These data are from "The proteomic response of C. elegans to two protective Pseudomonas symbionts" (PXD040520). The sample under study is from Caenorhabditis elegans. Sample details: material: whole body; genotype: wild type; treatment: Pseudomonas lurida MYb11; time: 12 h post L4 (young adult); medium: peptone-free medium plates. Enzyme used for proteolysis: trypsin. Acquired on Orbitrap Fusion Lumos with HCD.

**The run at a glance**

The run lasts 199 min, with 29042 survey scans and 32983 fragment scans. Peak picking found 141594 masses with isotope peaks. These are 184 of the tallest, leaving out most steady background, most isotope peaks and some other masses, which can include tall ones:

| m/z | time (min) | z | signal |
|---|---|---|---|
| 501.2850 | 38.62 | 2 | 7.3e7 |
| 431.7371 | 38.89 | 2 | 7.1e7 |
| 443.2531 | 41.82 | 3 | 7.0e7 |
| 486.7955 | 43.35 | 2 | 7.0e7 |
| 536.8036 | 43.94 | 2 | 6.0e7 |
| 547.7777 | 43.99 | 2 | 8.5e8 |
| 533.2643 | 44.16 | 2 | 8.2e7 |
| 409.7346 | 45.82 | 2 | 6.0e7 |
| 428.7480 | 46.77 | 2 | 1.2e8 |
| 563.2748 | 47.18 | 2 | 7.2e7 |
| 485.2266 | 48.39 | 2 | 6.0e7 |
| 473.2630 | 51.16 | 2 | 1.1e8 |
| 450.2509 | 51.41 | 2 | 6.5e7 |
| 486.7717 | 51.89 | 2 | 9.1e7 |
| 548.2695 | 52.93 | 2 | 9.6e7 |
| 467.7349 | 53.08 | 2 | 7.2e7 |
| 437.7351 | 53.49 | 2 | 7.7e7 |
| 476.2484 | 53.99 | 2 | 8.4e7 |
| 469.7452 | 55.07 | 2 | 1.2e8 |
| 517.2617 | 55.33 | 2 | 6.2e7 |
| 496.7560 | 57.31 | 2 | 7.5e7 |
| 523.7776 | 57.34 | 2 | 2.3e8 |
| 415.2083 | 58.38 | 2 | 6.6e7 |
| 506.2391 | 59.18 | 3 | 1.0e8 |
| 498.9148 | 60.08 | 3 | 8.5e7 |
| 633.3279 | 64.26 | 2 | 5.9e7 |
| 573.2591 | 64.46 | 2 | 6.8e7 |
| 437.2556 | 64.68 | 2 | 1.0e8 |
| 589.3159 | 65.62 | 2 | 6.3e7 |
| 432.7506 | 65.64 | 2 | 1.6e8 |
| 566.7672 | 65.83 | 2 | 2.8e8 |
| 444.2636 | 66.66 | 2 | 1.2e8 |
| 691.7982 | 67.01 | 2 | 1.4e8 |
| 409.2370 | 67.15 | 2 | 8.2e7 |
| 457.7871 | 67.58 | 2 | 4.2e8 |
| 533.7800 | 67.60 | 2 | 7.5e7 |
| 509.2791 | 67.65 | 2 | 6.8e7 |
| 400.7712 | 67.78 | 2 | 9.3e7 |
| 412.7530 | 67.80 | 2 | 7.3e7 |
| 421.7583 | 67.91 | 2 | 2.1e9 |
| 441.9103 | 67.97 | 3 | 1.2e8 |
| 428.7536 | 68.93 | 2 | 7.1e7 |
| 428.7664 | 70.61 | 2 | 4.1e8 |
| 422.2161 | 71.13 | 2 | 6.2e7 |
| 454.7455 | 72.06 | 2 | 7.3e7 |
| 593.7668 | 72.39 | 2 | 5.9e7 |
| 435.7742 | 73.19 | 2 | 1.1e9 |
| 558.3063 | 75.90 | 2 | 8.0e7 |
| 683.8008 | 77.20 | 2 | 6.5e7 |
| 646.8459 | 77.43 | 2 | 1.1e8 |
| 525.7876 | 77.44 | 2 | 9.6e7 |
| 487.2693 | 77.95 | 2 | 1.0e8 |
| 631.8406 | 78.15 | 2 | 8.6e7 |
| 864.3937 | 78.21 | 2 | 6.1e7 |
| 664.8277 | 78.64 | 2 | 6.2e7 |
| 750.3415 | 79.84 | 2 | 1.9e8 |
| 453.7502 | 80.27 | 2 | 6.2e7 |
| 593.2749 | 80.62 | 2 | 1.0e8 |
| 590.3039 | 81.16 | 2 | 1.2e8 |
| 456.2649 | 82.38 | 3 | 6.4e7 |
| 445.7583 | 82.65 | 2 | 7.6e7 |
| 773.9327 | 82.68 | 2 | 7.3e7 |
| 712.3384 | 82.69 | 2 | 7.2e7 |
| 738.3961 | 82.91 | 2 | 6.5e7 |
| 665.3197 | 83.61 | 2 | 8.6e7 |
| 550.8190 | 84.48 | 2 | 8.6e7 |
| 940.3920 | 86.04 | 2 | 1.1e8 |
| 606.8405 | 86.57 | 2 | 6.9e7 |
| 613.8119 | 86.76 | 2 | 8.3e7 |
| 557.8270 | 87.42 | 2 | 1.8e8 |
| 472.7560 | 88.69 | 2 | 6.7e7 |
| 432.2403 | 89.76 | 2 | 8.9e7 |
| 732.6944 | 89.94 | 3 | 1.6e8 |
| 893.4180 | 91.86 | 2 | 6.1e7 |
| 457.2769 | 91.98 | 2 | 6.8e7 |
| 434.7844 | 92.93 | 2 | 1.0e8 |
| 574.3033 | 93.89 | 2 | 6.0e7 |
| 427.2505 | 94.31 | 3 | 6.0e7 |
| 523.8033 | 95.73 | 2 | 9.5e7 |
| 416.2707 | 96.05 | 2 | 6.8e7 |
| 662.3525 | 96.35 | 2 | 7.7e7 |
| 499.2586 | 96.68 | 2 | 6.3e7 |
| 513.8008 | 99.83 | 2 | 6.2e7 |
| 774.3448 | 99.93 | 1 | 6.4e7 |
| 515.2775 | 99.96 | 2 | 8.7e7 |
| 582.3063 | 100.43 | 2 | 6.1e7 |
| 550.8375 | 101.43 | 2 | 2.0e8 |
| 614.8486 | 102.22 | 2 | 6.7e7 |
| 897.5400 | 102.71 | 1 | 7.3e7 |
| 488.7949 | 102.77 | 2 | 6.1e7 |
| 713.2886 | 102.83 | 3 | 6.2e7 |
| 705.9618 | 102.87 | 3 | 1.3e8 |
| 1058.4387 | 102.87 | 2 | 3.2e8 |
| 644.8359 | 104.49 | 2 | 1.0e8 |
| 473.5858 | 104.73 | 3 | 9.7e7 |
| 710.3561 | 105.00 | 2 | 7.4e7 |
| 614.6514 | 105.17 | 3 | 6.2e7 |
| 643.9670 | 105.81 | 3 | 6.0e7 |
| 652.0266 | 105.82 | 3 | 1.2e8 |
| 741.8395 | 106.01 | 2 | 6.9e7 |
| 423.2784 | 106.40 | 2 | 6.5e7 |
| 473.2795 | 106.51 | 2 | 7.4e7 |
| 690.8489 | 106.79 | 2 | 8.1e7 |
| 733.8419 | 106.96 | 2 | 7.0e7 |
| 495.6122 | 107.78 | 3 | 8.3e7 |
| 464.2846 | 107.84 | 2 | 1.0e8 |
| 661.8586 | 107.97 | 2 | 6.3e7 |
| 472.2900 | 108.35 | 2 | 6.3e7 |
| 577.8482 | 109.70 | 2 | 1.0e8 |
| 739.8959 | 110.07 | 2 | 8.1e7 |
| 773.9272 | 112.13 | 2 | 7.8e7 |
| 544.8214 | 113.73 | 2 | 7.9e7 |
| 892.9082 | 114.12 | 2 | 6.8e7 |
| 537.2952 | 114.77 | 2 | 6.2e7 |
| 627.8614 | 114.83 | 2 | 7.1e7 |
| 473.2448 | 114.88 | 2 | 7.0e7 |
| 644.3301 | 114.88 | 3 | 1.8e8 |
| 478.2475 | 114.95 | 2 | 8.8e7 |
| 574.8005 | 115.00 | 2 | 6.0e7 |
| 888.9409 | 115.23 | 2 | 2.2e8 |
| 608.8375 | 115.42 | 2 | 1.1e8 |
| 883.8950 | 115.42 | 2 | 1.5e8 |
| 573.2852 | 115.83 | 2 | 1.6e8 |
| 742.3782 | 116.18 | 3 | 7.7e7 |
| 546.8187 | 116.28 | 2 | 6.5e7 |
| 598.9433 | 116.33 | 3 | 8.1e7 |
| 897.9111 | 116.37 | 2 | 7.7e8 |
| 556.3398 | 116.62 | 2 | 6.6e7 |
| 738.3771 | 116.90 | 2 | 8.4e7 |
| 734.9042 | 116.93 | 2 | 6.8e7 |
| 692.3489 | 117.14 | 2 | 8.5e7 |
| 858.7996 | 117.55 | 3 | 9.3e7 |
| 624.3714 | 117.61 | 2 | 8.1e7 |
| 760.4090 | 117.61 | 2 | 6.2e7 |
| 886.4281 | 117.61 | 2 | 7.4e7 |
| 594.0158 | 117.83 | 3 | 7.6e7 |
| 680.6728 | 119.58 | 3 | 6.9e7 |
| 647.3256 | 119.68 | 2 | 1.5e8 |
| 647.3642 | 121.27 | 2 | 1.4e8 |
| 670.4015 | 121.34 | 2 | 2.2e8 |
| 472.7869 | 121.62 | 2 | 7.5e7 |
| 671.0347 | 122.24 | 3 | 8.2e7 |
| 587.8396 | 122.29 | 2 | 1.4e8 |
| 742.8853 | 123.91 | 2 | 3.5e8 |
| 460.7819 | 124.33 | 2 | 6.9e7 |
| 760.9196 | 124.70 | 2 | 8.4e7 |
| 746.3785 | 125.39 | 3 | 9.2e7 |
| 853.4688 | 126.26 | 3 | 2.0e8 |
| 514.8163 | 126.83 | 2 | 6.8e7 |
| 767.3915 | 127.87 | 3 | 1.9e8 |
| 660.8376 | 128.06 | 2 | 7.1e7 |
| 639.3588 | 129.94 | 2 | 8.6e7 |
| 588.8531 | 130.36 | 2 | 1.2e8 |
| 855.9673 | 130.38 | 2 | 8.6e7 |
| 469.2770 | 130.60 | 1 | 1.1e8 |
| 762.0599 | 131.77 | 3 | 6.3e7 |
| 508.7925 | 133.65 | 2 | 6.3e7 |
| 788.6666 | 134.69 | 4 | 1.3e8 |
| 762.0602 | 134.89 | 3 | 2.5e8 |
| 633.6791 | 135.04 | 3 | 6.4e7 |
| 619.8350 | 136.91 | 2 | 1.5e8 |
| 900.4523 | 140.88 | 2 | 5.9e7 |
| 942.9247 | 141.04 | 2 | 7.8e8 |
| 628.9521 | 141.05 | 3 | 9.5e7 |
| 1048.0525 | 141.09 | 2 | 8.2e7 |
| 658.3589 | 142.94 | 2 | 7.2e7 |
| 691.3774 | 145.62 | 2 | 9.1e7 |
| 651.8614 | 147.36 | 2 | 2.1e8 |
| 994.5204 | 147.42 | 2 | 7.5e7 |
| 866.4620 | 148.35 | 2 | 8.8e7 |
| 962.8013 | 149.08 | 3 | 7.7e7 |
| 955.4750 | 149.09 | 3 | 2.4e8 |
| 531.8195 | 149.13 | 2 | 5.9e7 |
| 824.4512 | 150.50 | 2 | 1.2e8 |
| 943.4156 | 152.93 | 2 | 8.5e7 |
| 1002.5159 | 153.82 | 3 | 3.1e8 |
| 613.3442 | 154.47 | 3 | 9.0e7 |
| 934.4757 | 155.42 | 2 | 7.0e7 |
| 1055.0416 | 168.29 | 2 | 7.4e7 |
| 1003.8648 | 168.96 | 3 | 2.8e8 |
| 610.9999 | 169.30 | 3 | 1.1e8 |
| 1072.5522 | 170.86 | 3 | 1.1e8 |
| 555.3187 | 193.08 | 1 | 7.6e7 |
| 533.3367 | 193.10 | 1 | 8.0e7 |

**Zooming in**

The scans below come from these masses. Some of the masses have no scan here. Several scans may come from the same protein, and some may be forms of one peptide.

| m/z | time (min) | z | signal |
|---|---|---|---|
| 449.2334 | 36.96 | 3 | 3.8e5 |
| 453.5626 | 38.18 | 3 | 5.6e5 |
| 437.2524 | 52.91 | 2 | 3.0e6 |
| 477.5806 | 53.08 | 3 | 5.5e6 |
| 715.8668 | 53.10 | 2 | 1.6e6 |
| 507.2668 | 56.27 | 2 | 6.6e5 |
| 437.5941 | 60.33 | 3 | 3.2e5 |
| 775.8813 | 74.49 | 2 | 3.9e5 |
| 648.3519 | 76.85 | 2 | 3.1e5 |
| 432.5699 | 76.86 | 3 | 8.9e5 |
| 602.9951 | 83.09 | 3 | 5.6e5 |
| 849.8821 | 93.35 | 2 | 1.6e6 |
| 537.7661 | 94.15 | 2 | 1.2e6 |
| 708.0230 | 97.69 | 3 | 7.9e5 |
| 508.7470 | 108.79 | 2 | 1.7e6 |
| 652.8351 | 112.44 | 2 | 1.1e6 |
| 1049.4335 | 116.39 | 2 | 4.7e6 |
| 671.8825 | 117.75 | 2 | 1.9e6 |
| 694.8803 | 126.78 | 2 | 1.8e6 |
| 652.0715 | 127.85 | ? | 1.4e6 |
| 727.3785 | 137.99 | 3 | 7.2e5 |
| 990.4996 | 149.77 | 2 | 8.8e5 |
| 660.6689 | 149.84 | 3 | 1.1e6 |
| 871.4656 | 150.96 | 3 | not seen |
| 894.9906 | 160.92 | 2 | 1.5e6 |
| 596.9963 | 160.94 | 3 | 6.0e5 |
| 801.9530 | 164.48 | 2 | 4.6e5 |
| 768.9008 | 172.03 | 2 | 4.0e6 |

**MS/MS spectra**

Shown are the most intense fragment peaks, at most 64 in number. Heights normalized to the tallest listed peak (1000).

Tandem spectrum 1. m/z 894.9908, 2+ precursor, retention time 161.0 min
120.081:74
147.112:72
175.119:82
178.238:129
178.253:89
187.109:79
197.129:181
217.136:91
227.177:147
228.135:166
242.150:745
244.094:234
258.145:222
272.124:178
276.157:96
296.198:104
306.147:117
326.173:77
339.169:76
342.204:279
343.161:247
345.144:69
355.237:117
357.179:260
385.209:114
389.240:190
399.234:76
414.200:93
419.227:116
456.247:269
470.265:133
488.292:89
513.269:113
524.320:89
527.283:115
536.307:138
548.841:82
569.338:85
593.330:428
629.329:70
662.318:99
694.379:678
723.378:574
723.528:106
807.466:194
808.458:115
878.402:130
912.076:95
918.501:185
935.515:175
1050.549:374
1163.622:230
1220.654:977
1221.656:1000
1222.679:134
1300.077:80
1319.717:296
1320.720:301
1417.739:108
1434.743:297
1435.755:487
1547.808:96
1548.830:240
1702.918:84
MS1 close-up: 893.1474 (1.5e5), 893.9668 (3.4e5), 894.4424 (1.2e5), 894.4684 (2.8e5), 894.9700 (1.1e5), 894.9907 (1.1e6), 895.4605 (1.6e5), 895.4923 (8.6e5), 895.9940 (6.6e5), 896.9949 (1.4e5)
Peptide: GAILDVGLDQITGFIEK
Confidence in the match: 99%
Next best: -
Source protein: rRNA biogenesis protein RRP5 (let-716, Q18038)
Peaks accounted for:
* 147.112 = y1
* 276.157 = y2
* 389.240 = y3
* 536.307 = y4
* 593.330 = y5
* 694.379 = y6
* 807.466 = y7
* 935.515 = y8
* 1050.549 = y9
* 1163.622 = y10
* 1220.654 = y11
* 1319.717 = y12
* 1434.743 = y13
* 1547.808 = y14
* 242.150 = b3
* 355.237 = b4
* 470.265 = b5
* 569.338 = b6
* 258.145 = y2-18
* 918.501 = y8-17
* 1417.739 = y13-17
* 227.177 = internal IL
* 244.094 = internal DQ
* 272.124 = internal DVG
* 306.147 = internal TGF
* 342.204 = internal ILD
* 357.179 = internal LDQ
* 385.209 = internal LDVG
* 414.200 = internal GLDQ
* 419.227 = internal ITGF
* 120.081 = immonium F
* 1221.656 = y11 iso1
* 1320.720 = y12 iso1
* 1435.755 = y13 iso1

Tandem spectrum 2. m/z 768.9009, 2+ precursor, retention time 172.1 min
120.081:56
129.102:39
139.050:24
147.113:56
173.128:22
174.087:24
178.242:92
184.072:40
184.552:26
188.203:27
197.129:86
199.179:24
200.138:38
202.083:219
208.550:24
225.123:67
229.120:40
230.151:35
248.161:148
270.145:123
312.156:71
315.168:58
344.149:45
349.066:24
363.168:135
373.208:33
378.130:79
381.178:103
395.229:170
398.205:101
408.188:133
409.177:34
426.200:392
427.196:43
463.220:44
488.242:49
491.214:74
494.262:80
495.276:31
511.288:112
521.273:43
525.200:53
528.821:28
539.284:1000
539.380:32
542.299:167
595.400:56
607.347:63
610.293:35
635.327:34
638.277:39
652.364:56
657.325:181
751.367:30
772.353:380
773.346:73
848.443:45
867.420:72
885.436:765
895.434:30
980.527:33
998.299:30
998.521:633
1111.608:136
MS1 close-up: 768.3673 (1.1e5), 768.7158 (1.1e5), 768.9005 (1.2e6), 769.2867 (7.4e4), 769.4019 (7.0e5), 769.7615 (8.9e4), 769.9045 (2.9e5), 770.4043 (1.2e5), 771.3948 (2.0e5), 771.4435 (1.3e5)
Peptide: [-17.0265]-QLSNLLLDDFFTK
Confidence in the match: 99%
Next best: -
Source protein: 6-phosphogluconate dehydrogenase, decarboxylating (T25B9.9, Q17761)
Peaks accounted for:
* 147.113 = y1
* 248.161 = y2
* 395.229 = y3
* 542.299 = y4
* 657.325 = y5
* 772.353 = y6
* 885.436 = y7
* 998.521 = y8
* 1111.608 = y9
* 225.123 = b2
* 312.156 = b3
* 426.200 = b4
* 539.284 = b5
* 652.364 = b6
* 129.102 = y1-18
* 230.151 = y2-18
* 867.420 = y7-18
* 408.188 = b4-18
* 521.273 = b5-18
* 197.129 = a2
* 398.205 = a4
* 511.288 = a5
* 174.087 = internal SN-28
* 184.072 = internal SN-18
* 202.083 = internal SN
* 229.120 = internal LD
* 315.168 = internal LSN
* 378.130 = internal DDF
* 491.214 = internal LDDF
* 525.200 = internal DDFF
* 120.081 = immonium F

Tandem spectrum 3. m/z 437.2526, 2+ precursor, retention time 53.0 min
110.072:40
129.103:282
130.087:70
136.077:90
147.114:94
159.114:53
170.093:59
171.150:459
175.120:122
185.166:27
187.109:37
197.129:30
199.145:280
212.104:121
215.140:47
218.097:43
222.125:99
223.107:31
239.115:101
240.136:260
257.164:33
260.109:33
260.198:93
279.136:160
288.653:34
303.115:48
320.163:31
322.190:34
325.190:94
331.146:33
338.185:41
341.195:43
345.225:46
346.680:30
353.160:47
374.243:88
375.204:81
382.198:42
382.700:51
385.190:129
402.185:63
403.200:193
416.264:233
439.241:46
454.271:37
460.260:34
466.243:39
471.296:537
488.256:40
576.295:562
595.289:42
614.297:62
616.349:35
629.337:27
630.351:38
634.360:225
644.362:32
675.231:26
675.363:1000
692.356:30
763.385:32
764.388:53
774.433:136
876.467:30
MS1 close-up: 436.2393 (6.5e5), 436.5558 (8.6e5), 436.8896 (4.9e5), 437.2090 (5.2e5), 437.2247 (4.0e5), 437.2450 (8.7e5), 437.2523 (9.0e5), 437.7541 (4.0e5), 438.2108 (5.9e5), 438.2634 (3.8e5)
Peptide: VVVC[+57.0215]AAVR
Confidence in the match: 99%
Next best: -
Source protein: 6-phosphogluconate dehydrogenase, decarboxylating (T25B9.9, Q17761)
Peaks accounted for:
* 175.120 = y1
* 345.225 = y3
* 416.264 = y4
* 576.295 = y5
* 288.653 = y5(2+)
* 675.363 = y6
* 338.185 = y6(2+)
* 774.433 = y7
* 199.145 = b2
* 257.164 = y2-17
* 171.150 = a2
* 260.109 = internal VC[+57.0215]
* 303.115 = internal C[+57.0215]AA
* 331.146 = internal VC[+57.0215]A
* 402.185 = internal VC[+57.0215]AA

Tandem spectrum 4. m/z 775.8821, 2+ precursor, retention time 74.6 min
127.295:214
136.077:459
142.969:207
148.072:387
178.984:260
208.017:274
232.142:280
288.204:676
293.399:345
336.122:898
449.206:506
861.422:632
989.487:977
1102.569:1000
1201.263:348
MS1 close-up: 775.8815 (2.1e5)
Peptide: GDYIIQNSANSGVGR
Confidence in the match: 90%
Next best: -
Source protein: Enoyl-[acyl-carrier-protein] reductase, mitochondrial (Y48A6B.9, Q9XXC8)
Peaks accounted for:
* 232.142 = y2
* 861.422 = y9
* 989.487 = y10
* 1102.569 = y11
* 336.122 = b3
* 449.206 = b4
* 136.077 = immonium Y

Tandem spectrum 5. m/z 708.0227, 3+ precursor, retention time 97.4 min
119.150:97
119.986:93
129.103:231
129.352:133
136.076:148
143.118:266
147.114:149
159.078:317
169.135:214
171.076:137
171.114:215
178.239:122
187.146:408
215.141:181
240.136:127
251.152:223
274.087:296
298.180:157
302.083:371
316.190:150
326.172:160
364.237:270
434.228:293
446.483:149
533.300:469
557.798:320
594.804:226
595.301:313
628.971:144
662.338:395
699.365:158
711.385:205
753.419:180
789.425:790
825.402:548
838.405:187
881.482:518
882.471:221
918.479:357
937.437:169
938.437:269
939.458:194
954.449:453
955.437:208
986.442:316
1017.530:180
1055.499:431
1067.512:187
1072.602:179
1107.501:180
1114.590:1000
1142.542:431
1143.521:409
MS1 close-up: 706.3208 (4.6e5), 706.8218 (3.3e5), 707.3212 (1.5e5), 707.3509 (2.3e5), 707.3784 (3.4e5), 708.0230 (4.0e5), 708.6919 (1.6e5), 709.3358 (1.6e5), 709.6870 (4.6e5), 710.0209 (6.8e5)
Peptide: GLLEKPDQVSTEYEVGTEK
Confidence in the match: 99%
Next best: -
Source protein: rRNA biogenesis protein RRP5 (let-716, Q18038)
Peaks accounted for:
* 147.114 = y1
* 434.228 = y4
* 533.300 = y5
* 662.338 = y6
* 825.402 = y7
* 954.449 = y8
* 1055.499 = y9
* 1142.542 = y10
* 171.114 = b2
* 753.419 = b7
* 881.482 = b8
* 129.103 = y1-18
* 143.118 = a2
* 136.076 = immonium Y

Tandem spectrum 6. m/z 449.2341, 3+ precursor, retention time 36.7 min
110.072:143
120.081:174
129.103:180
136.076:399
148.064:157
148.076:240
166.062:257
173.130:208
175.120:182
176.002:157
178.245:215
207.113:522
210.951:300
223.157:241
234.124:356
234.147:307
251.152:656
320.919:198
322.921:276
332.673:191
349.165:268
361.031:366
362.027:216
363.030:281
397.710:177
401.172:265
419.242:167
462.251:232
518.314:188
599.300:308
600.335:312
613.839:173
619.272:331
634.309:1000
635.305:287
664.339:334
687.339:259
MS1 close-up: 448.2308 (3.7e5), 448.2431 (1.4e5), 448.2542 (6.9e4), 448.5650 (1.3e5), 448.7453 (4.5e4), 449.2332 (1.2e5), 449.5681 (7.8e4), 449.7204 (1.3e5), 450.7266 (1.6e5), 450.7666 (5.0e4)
Peptide: LHPNHLPTSDSK
Confidence in the match: 99%
Next best: -
Source protein: rRNA biogenesis protein RRP5 (let-716, Q18038)
Peaks accounted for:
* 234.147 = y2
* 634.309 = y6
* 251.152 = b2
* 462.251 = b4
* 599.300 = b5
* 129.103 = y1-18
* 223.157 = a2
* 349.165 = internal HPN
* 401.172 = internal PTSD
* 110.072 = immonium H

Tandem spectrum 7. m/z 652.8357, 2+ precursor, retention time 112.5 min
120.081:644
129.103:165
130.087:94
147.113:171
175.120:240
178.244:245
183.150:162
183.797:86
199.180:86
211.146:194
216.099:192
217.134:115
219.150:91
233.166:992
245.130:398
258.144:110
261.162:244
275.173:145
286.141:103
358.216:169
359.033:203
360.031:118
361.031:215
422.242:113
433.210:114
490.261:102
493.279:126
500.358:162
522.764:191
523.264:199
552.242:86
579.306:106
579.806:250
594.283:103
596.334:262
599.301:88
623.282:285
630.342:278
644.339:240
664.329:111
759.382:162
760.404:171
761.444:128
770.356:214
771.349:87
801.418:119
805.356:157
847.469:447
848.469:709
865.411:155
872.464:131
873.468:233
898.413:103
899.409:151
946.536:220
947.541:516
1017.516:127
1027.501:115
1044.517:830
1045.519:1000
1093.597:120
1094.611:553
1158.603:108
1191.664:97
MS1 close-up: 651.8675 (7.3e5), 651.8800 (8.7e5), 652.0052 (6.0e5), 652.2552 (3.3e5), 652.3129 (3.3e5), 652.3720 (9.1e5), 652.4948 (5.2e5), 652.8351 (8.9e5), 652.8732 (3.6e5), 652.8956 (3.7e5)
Peptide: FLGDIEHAFQK
Confidence in the match: 99%
Next best: -
Source protein: 6-phosphogluconate dehydrogenase, decarboxylating (T25B9.9, Q17761)
Peaks accounted for:
* 147.113 = y1
* 275.173 = y2
* 422.242 = y3
* 493.279 = y4
* 630.342 = y5
* 759.382 = y6
* 872.464 = y7
* 1044.517 = y9
* 522.764 = y9(2+)
* 579.306 = y10(2+)
* 261.162 = b2
* 433.210 = b4
* 129.103 = y1-18
* 130.087 = y1-17
* 258.144 = y2-17
* 233.166 = a2
* 286.141 = internal LGD
* 120.081 = immonium F
* 523.264 = y9(2+) iso1
* 1045.519 = y9 iso1

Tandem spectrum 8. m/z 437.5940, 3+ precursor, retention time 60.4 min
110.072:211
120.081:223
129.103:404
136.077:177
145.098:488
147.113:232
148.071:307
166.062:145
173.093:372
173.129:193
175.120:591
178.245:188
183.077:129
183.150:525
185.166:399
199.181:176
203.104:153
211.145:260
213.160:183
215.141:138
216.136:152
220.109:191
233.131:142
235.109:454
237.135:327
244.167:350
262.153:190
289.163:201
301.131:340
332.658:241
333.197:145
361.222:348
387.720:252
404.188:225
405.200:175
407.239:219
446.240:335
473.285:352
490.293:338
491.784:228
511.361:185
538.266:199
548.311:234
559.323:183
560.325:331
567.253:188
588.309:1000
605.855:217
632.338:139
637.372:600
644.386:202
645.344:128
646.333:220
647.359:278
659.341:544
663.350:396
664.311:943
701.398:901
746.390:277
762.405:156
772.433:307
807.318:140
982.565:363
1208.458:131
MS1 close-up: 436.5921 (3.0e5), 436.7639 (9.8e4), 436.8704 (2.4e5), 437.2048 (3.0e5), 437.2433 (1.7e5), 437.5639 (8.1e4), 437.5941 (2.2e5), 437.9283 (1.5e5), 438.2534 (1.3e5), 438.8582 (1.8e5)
Peptide: ISKPLLAENTPK
Confidence in the match: 99%
Next best: -
Source protein: DNA mismatch repair protein (msh-6, Q9N3T8)
Peaks accounted for:
* 147.113 = y1
* 244.167 = y2
* 588.309 = y5
* 659.341 = y6
* 772.433 = y7
* 982.565 = y9
* 491.784 = y9(2+)
* 129.103 = y1-18
* 173.129 = a2

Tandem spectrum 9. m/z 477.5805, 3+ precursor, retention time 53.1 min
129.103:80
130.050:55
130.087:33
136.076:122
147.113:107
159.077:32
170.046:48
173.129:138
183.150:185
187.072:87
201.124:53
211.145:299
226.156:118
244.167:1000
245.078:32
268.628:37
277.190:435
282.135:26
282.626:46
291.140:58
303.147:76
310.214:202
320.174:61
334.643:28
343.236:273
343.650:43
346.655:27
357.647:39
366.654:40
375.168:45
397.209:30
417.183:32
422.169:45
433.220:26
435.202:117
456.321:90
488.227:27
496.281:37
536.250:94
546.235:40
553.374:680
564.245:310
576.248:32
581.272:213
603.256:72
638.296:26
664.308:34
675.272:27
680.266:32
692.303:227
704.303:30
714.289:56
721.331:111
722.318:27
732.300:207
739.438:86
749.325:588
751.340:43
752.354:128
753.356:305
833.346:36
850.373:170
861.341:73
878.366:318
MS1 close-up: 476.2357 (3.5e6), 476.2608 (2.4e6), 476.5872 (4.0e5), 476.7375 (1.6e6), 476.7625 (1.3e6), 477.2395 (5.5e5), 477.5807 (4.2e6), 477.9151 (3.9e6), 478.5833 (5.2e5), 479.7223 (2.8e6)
Peptide: YRDEQGEPIVPK
Confidence in the match: 99%
Next best: -
Source protein: 6-phosphogluconate dehydrogenase, decarboxylating (T25B9.9, Q17761)
Peaks accounted for:
* 147.113 = y1
* 244.167 = y2
* 343.236 = y3
* 456.321 = y4
* 553.374 = y5
* 277.190 = y5(2+)
* 739.438 = y7
* 320.174 = b2
* 435.202 = b3
* 564.245 = b4
* 282.626 = b4(2+)
* 692.303 = b5
* 346.655 = b5(2+)
* 749.325 = b6
* 375.168 = b6(2+)
* 878.366 = b7
* 129.103 = y1-18
* 130.087 = y1-17
* 226.156 = y2-18
* 303.147 = b2-17
* 546.235 = b4-18
* 675.272 = b5-17
* 732.300 = b6-17
* 366.654 = b6-17(2+)
* 861.341 = b7-17
* 536.250 = a4
* 664.308 = a5
* 721.331 = a6
* 850.373 = a7
* 159.077 = internal GE-28
* 183.150 = internal PI-28
* 187.072 = internal GE
* 211.145 = internal PI
* 245.078 = internal DE
* 310.214 = internal PIV
* 397.209 = internal GEPI
* 136.076 = immonium Y

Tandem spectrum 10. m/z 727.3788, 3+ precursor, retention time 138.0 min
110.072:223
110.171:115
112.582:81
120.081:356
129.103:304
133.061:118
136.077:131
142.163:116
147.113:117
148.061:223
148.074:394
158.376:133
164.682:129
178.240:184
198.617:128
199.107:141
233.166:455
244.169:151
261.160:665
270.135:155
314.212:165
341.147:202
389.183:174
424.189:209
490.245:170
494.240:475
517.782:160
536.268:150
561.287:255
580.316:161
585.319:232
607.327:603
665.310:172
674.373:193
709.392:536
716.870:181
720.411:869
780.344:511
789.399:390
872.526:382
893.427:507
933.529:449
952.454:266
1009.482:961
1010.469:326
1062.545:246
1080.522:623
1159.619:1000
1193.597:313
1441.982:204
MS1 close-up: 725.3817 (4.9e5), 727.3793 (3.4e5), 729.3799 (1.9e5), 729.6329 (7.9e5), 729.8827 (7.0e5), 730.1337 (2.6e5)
Peptide: C[+39.9949]GIIHTDIKPENVLITMSR
Confidence in the match: 70%
Next best: -
Source protein: Serine/threonine-protein kinase spk-1 (spk-1, Q03563), if the peptide is right
Peaks accounted for:
* 494.240 = y4
* 607.327 = y5
* 720.411 = y6
* 933.529 = y8
* 1062.545 = y9
* 1159.619 = y10
* 580.316 = y10(2+)
* 665.310 = b6
* 780.344 = b7
* 893.427 = b8
* 341.147 = internal PEN
* 110.072 = immonium H

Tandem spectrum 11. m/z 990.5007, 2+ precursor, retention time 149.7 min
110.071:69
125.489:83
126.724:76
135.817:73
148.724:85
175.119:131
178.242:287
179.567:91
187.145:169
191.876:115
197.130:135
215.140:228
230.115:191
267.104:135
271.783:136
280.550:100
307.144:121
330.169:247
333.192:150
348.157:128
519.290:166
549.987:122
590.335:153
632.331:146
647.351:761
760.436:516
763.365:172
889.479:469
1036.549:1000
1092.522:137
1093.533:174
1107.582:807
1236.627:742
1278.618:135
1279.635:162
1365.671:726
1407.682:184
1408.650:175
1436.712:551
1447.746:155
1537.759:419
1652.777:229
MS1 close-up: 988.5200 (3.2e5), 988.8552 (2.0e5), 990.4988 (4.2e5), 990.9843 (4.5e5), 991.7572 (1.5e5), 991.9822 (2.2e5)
Peptide: LTLDTAEEAFEIGASVTGR
Confidence in the match: 99%
Next best: -
Source protein: rRNA biogenesis protein RRP5 (let-716, Q18038)
Peaks accounted for:
* 175.119 = y1
* 333.192 = y3
* 519.290 = y5
* 590.335 = y6
* 647.351 = y7
* 760.436 = y8
* 889.479 = y9
* 1036.549 = y10
* 1107.582 = y11
* 1236.627 = y12
* 1365.671 = y13
* 1436.712 = y14
* 1537.759 = y15
* 1652.777 = y16
* 215.140 = b2
* 197.130 = b2-18
* 187.145 = a2
* 330.169 = internal TLD
* 348.157 = internal EAF

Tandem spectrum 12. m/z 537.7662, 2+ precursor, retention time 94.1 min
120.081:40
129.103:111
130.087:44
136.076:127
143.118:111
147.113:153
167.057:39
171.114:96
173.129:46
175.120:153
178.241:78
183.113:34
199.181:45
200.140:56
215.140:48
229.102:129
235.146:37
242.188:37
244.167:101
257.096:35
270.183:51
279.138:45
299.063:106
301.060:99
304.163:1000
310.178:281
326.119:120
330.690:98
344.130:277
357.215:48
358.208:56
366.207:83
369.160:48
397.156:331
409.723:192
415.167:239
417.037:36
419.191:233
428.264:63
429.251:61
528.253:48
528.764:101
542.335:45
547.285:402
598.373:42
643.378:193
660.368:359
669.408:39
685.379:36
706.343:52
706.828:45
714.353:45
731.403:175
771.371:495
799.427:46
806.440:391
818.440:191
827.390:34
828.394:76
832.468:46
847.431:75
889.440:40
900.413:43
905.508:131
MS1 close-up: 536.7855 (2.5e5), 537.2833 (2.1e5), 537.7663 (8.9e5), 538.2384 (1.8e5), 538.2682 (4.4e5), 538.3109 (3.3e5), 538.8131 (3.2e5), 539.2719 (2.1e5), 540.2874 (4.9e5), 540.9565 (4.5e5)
Peptide: C[+39.9949]LSALKDER
Confidence in the match: 75%
Next best: -
Source protein: 6-phosphogluconate dehydrogenase, decarboxylating (T25B9.9, Q17761), if the peptide is right
Peaks accounted for:
* 175.120 = y1
* 304.163 = y2
* 419.191 = y3
* 547.285 = y4
* 660.368 = y5
* 330.690 = y5(2+)
* 731.403 = y6
* 366.207 = y6(2+)
* 818.440 = y7
* 409.723 = y7(2+)
* 257.096 = b2
* 344.130 = b3
* 415.167 = b4
* 528.253 = b5
* 771.371 = b7
* 900.413 = b8
* 326.119 = b3-18
* 397.156 = b4-18
* 229.102 = a2
* 528.764 = precursor-18(2+)
* 242.188 = internal LK
* 357.215 = internal LKD

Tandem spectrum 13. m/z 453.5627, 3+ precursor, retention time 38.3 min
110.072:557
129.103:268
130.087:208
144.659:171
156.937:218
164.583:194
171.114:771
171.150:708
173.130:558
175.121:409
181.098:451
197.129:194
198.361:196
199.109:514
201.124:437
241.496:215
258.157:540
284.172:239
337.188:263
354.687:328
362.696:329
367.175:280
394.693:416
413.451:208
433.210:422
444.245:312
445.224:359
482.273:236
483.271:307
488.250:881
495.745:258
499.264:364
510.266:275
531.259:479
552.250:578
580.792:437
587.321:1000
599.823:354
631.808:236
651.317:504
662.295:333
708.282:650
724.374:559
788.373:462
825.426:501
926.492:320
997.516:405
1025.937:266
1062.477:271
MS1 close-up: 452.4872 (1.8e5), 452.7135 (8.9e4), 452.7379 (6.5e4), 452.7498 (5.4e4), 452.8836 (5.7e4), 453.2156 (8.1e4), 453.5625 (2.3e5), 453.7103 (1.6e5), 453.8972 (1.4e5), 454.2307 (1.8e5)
Peptide: unassigned

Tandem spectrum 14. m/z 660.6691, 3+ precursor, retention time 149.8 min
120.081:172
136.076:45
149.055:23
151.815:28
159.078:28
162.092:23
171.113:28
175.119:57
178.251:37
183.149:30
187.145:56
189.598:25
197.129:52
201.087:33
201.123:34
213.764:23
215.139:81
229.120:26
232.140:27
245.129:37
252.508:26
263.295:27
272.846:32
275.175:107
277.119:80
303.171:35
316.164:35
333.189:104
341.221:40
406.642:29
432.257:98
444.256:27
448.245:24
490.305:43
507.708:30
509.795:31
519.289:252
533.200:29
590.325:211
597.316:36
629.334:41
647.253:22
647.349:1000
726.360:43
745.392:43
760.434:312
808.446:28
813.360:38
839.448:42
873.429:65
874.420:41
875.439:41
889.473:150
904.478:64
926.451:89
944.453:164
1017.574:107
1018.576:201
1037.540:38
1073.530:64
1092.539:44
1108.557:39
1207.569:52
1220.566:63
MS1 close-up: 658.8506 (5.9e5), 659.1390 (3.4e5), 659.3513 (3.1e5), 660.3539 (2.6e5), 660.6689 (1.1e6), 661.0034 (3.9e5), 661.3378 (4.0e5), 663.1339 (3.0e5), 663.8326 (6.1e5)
The same neutral mass as scan 11, in a different charge state and at about the same time. Shared peaks include scan 11's b2, y1, y3, y5, y6, y7, y8 and y9.
Peptide: LTLDTAEEAFEIGASVTGR
Confidence in the match: 99%
Next best: -
Source protein: rRNA biogenesis protein RRP5 (let-716, Q18038)
Peaks accounted for:
* 175.119 = y1
* 232.140 = y2
* 333.189 = y3
* 432.257 = y4
* 519.289 = y5
* 590.325 = y6
* 647.349 = y7
* 760.434 = y8
* 889.473 = y9
* 215.139 = b2
* 873.429 = b8
* 944.453 = b9
* 1220.566 = b11
* 316.164 = y3-17
* 629.334 = y7-18
* 874.420 = y17-18(2+)
* 197.129 = b2-18
* 597.316 = b6-18
* 726.360 = b7-18
* 926.451 = b9-18
* 1073.530 = b10-18
* 187.145 = a2
* 159.078 = internal AS
* 171.113 = internal IG
* 201.087 = internal AE
* 201.123 = internal VT
* 229.120 = internal LD
* 277.119 = internal FE
* 120.081 = immonium F

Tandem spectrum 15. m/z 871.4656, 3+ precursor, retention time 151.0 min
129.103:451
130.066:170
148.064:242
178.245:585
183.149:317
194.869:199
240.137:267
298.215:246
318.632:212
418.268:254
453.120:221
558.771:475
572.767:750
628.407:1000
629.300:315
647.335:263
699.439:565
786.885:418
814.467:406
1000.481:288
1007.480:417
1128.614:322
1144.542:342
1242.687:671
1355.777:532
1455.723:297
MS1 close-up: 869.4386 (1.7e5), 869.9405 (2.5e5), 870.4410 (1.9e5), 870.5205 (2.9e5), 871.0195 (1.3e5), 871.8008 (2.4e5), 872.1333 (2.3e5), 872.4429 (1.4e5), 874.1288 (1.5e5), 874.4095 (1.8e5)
Peptide: KEVYASVDDHLLSDLLDAPIGLTK
Confidence in the match: 90%
Next best: -
Source protein: rRNA biogenesis protein RRP5 (let-716, Q18038)
Peaks accounted for:
* 418.268 = y4
* 628.407 = y6
* 699.439 = y7
* 814.467 = y8
* 1242.687 = y12
* 1355.777 = y13
* 1007.480 = b9
* 1144.542 = b10
* 572.767 = b10(2+)
* 629.300 = b11(2+)
* 786.885 = b14(2+)
* 129.103 = y1-18
* 240.137 = b2-18

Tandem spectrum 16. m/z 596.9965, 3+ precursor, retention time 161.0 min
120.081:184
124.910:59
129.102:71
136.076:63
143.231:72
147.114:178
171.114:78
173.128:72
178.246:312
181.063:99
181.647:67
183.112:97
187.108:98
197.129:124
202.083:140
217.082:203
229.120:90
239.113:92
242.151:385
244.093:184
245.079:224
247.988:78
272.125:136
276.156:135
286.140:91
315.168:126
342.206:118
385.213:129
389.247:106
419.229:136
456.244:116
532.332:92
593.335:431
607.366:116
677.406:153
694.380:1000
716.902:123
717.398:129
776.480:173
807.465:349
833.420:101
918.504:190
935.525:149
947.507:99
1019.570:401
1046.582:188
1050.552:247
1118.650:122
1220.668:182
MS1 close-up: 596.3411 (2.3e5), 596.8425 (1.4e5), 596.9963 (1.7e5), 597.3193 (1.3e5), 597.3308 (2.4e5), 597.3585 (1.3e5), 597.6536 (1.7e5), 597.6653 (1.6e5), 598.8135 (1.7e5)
Same neutral mass as scan 1, at another charge and at about the same time. The peaks in common include scan 1's y1, y2, y5, y6, y7, y8, y9 and y11.
Peptide: GAILDVGLDQITGFIEK
Confidence in the match: 99%
Next best: -
Source protein: rRNA biogenesis protein RRP5 (let-716, Q18038)
Peaks accounted for:
* 147.114 = y1
* 276.156 = y2
* 593.335 = y5
* 694.380 = y6
* 807.465 = y7
* 935.525 = y8
* 1050.552 = y9
* 1220.668 = y11
* 242.151 = b3
* 129.102 = y1-18
* 918.504 = y8-17
* 171.114 = internal GL
* 229.120 = internal LD
* 244.093 = internal DQ
* 272.125 = internal DVG
* 286.140 = internal GLD
* 342.206 = internal ILD
* 385.213 = internal LDVG
* 419.229 = internal ITGF
* 120.081 = immonium F

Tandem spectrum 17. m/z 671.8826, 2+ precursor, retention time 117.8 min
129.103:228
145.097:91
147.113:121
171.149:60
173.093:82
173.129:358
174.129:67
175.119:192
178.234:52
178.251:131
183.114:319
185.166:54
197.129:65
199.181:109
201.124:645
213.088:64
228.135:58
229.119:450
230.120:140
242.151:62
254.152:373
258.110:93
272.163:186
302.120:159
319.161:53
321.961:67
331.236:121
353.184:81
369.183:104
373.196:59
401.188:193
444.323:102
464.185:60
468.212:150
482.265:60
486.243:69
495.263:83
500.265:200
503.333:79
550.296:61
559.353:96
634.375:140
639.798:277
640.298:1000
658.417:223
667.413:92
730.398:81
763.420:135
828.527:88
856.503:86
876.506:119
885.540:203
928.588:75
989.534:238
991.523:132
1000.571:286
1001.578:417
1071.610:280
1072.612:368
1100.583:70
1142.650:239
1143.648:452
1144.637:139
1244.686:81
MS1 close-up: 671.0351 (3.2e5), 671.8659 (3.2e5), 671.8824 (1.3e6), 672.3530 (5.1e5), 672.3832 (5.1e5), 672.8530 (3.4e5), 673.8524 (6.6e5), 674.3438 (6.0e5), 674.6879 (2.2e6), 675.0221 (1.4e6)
Peptide: VTAADGGIVDLALK
Confidence in the match: 99%
Next best: -
Source protein: rRNA biogenesis protein RRP5 (let-716, Q18038)
Peaks accounted for:
* 147.113 = y1
* 331.236 = y3
* 444.323 = y4
* 559.353 = y5
* 658.417 = y6
* 828.527 = y8
* 885.540 = y9
* 1000.571 = y10
* 1071.610 = y11
* 1142.650 = y12
* 201.124 = b2
* 272.163 = b3
* 129.103 = y1-18
* 183.114 = b2-18
* 254.152 = b3-18
* 173.129 = a2
* 228.135 = internal GGI
* 258.110 = internal AAD
* 1072.612 = y11 iso1

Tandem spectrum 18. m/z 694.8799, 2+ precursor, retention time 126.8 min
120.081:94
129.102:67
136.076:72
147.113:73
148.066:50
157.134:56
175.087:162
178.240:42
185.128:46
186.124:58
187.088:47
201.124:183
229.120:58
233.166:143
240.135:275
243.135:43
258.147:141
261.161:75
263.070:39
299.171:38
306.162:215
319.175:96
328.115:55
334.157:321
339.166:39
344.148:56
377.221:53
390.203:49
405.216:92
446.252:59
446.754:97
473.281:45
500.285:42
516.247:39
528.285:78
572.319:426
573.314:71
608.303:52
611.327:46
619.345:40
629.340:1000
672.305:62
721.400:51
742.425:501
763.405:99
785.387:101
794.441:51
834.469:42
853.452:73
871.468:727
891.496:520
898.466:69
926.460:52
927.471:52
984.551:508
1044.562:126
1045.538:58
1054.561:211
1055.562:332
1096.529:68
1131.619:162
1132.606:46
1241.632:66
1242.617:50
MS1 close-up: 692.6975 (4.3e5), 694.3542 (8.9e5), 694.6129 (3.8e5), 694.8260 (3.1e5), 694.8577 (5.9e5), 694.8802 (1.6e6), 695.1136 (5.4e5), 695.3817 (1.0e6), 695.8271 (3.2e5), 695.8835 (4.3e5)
Peptide: GSLFIELGPGVSGR
Confidence in the match: 99%
Next best: -
Source protein: rRNA biogenesis protein RRP5 (let-716, Q18038)
Peaks accounted for:
* 319.175 = y3
* 572.319 = y6
* 629.340 = y7
* 742.425 = y8
* 871.468 = y9
* 984.551 = y10
* 1131.619 = y11
* 258.147 = b3
* 405.216 = b4
* 611.327 = y7-18
* 853.452 = y9-18
* 240.135 = b3-18
* 500.285 = b5-18
* 377.221 = a4
* 201.124 = internal SL
* 233.166 = internal LF-28
* 243.135 = internal IE
* 261.161 = internal LF
* 390.203 = internal FIE
* 120.081 = immonium F

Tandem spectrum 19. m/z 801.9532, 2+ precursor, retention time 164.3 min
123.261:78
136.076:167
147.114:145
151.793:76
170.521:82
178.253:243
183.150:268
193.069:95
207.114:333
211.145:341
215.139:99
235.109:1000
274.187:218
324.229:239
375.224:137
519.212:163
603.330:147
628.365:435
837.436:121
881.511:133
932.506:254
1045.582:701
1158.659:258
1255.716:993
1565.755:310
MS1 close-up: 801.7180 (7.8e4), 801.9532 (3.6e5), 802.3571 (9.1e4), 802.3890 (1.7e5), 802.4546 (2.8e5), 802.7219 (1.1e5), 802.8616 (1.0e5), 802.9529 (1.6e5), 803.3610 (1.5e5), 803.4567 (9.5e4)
Peptide: YALPLLESIVEEVK
Confidence in the match: 99%
Next best: -
Source protein: rRNA biogenesis protein RRP5 (let-716, Q18038)
Peaks accounted for:
* 147.114 = y1
* 375.224 = y3
* 603.330 = y5
* 932.506 = y8
* 1045.582 = y9
* 1158.659 = y10
* 1255.716 = y11
* 628.365 = y11(2+)
* 235.109 = b2
* 207.114 = a2
* 183.150 = internal LP-28
* 211.145 = internal LP
* 324.229 = internal LPL
* 136.076 = immonium Y

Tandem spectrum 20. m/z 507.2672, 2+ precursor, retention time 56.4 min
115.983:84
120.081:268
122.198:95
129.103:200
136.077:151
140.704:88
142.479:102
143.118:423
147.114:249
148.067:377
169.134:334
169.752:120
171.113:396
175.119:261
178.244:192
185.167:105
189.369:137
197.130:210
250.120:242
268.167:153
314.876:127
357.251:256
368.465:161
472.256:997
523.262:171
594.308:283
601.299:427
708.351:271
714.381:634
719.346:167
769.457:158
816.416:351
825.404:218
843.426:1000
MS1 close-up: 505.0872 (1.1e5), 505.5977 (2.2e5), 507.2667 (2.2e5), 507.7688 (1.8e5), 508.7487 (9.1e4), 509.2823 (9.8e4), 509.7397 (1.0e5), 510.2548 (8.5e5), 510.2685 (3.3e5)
Peptide: AVELEPAER
Confidence in the match: 99%
Next best: -
Source protein: DNA mismatch repair protein (msh-6, Q9N3T8)
Peaks accounted for:
* 175.119 = y1
* 472.256 = y4
* 601.299 = y5
* 714.381 = y6
* 843.426 = y7
* 171.113 = b2
* 825.404 = y7-18
* 143.118 = a2

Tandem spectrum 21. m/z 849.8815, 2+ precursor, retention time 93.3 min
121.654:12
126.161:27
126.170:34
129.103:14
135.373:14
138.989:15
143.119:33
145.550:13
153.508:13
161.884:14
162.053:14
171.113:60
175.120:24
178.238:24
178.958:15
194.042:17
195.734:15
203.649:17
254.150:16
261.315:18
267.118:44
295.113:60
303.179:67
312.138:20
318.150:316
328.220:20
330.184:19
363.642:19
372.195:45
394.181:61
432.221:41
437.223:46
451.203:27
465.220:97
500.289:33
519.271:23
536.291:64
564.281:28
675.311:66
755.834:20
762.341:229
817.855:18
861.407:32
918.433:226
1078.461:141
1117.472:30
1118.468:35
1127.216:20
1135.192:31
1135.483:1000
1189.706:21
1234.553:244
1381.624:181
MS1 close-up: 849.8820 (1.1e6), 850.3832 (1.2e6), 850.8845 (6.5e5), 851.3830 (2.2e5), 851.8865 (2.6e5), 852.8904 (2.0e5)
Peptide: GIM[+15.9949]FVGC[+57.0215]GVSGGEEGAR
Confidence in the match: 99%
Next best: -
Source protein: 6-phosphogluconate dehydrogenase, decarboxylating (T25B9.9, Q17761)
Peaks accounted for:
* 175.120 = y1
* 303.179 = y3
* 432.221 = y4
* 675.311 = y7
* 762.341 = y8
* 861.407 = y9
* 918.433 = y10
* 1078.461 = y11
* 1135.483 = y12
* 1234.553 = y13
* 1381.624 = y14
* 171.113 = b2
* 318.150 = b3
* 465.220 = b4
* 564.281 = b5
* 451.203 = y10-17(2+)
* 1117.472 = y12-18
* 1118.468 = y12-17
* 755.834 = y15-18(2+)
* 254.150 = b3-64
* 500.289 = b5-64
* 143.119 = a2
* 437.223 = a4
* 536.291 = a5
* 267.118 = internal M[+15.9949]F-28
* 295.113 = internal M[+15.9949]F
* 394.181 = internal M[+15.9949]FV

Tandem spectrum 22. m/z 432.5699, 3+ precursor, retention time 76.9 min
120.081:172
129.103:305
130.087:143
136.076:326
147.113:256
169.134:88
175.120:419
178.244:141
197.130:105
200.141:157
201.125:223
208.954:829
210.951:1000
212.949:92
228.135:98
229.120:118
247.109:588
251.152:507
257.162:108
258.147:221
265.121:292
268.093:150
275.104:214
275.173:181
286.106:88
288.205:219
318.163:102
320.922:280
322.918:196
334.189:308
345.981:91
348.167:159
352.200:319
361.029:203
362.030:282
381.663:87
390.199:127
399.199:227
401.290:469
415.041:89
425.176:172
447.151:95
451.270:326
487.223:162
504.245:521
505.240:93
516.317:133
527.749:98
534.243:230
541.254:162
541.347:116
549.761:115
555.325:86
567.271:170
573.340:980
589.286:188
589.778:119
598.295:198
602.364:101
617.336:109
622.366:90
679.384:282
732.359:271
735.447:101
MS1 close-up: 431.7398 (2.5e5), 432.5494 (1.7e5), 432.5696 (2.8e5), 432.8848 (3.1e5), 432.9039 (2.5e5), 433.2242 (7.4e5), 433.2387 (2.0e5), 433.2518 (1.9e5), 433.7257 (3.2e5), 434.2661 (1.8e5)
Peptide: LHTVIDLNDQK
Confidence in the match: 99%
Next best: -
Source protein: rRNA biogenesis protein RRP5 (let-716, Q18038)
Peaks accounted for:
* 147.113 = y1
* 275.173 = y2
* 390.199 = y3
* 504.245 = y4
* 617.336 = y5
* 732.359 = y6
* 251.152 = b2
* 352.200 = b3
* 451.270 = b4
* 679.384 = b6
* 129.103 = y1-18
* 130.087 = y1-17
* 257.162 = y2-18
* 258.147 = y2-17
* 487.223 = y4-17
* 334.189 = b3-18

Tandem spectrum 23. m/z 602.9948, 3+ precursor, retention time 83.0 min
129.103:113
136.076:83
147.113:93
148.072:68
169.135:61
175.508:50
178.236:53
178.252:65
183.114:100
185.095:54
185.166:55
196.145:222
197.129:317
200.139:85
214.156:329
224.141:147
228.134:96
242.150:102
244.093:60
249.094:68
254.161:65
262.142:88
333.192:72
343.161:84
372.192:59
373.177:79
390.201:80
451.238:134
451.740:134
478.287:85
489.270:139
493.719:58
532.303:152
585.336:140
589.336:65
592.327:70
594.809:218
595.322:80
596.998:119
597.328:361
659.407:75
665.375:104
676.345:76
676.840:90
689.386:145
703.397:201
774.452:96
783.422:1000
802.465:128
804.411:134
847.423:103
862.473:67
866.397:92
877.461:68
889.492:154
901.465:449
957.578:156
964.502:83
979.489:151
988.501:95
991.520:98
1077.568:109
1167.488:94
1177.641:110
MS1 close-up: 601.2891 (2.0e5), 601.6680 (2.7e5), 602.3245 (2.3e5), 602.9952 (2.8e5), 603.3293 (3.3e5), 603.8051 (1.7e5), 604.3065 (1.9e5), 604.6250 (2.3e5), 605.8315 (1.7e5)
Peptide: QLPRPQVSPDTVVQDK
Confidence in the match: 99%
Next best: -
Source protein: 6-phosphogluconate dehydrogenase, decarboxylating (T25B9.9, Q17761)
Peaks accounted for:
* 147.113 = y1
* 262.142 = y2
* 390.201 = y3
* 489.270 = y4
* 689.386 = y6
* 804.411 = y7
* 901.465 = y8
* 451.238 = y8(2+)
* 988.501 = y9
* 783.422 = y14(2+)
* 242.150 = b2
* 129.103 = y1-18
* 372.192 = y3-18
* 373.177 = y3-17
* 224.141 = b2-18
* 478.287 = b4-17
* 703.397 = b6-17
* 802.465 = b7-17
* 889.492 = b8-17
* 214.156 = a2
* 596.998 = precursor-18(3+)
* 597.328 = precursor-17(3+)
* 185.095 = internal SP
* 200.139 = internal QV-28
* 228.134 = internal QV
* 244.093 = internal QD
* 254.161 = internal PR
* 343.161 = internal VQD
* 665.375 = internal PRPQVS
* 451.740 = y8(2+) iso1

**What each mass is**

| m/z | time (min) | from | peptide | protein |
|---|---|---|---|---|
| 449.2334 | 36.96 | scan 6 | LHPNHLPTSDSK | let-716 |
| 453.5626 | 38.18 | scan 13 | unlabelled | - |
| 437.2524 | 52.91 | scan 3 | VVVC[+57.0215]AAVR | T25B9.9 |
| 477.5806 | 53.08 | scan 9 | YRDEQGEPIVPK | T25B9.9 |
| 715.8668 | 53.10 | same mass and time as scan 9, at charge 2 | YRDEQGEPIVPK | T25B9.9 |
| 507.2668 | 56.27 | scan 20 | AVELEPAER | msh-6 |
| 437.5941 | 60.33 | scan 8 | ISKPLLAENTPK | msh-6 |
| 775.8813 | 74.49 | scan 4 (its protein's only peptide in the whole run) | GDYIIQNSANSGVGR | Y48A6B.9 (rests on one peptide) |
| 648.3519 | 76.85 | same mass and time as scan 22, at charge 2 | LHTVIDLNDQK | let-716 |
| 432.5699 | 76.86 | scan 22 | LHTVIDLNDQK | let-716 |
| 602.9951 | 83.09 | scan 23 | QLPRPQVSPDTVVQDK | T25B9.9 |
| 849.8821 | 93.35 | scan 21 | GIM[+15.9949]FVGC[+57.0215]GVSGGEEGAR | T25B9.9 |
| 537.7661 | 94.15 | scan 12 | C[+39.9949]LSALKDER (uncertain) | T25B9.9, if the peptide is right |
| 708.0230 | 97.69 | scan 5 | GLLEKPDQVSTEYEVGTEK | let-716 |
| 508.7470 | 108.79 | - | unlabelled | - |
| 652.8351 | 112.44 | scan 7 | FLGDIEHAFQK | T25B9.9 |
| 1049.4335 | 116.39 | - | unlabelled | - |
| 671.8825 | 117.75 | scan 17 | VTAADGGIVDLALK | let-716 |
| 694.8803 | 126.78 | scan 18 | GSLFIELGPGVSGR | let-716 |
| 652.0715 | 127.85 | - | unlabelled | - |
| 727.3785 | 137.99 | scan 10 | C[+39.9949]GIIHTDIKPENVLITMSR (uncertain) | spk-1, if the peptide is right |
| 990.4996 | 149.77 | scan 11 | LTLDTAEEAFEIGASVTGR | let-716 |
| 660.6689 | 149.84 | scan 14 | LTLDTAEEAFEIGASVTGR | let-716 |
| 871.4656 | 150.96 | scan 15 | KEVYASVDDHLLSDLLDAPIGLTK | let-716 |
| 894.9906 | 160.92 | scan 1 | GAILDVGLDQITGFIEK | let-716 |
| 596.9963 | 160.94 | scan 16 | GAILDVGLDQITGFIEK | let-716 |
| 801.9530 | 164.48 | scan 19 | YALPLLESIVEEVK | let-716 |
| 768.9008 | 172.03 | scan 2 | [-17.0265]-QLSNLLLDDFFTK | T25B9.9 |

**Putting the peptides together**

- Scans 1, 5, 6, 11, 14, 15, 16, 17, 18, 19 and 22: 9 peptides of rRNA biogenesis protein RRP5 (let-716, Q18038). These scans cover residues 180-196, 375-393, 640-663, 794-807, 918-929, 932-942, 1148-1161, 1182-1200 and 1303-1316 of its 1743 residues.
- Scans 2, 3, 7, 9, 21 and 23: 6 peptides of 6-phosphogluconate dehydrogenase, decarboxylating (T25B9.9, Q17761). These scans cover residues 120-136, 241-252, 302-317, 373-383, 386-398 and 409-416 of its 484 residues. Scan 12 may belong here too.
- Scans 8 and 20: 2 peptides of DNA mismatch repair protein (msh-6, Q9N3T8). These scans cover residues 138-149 and 200-208 of its 1186 residues.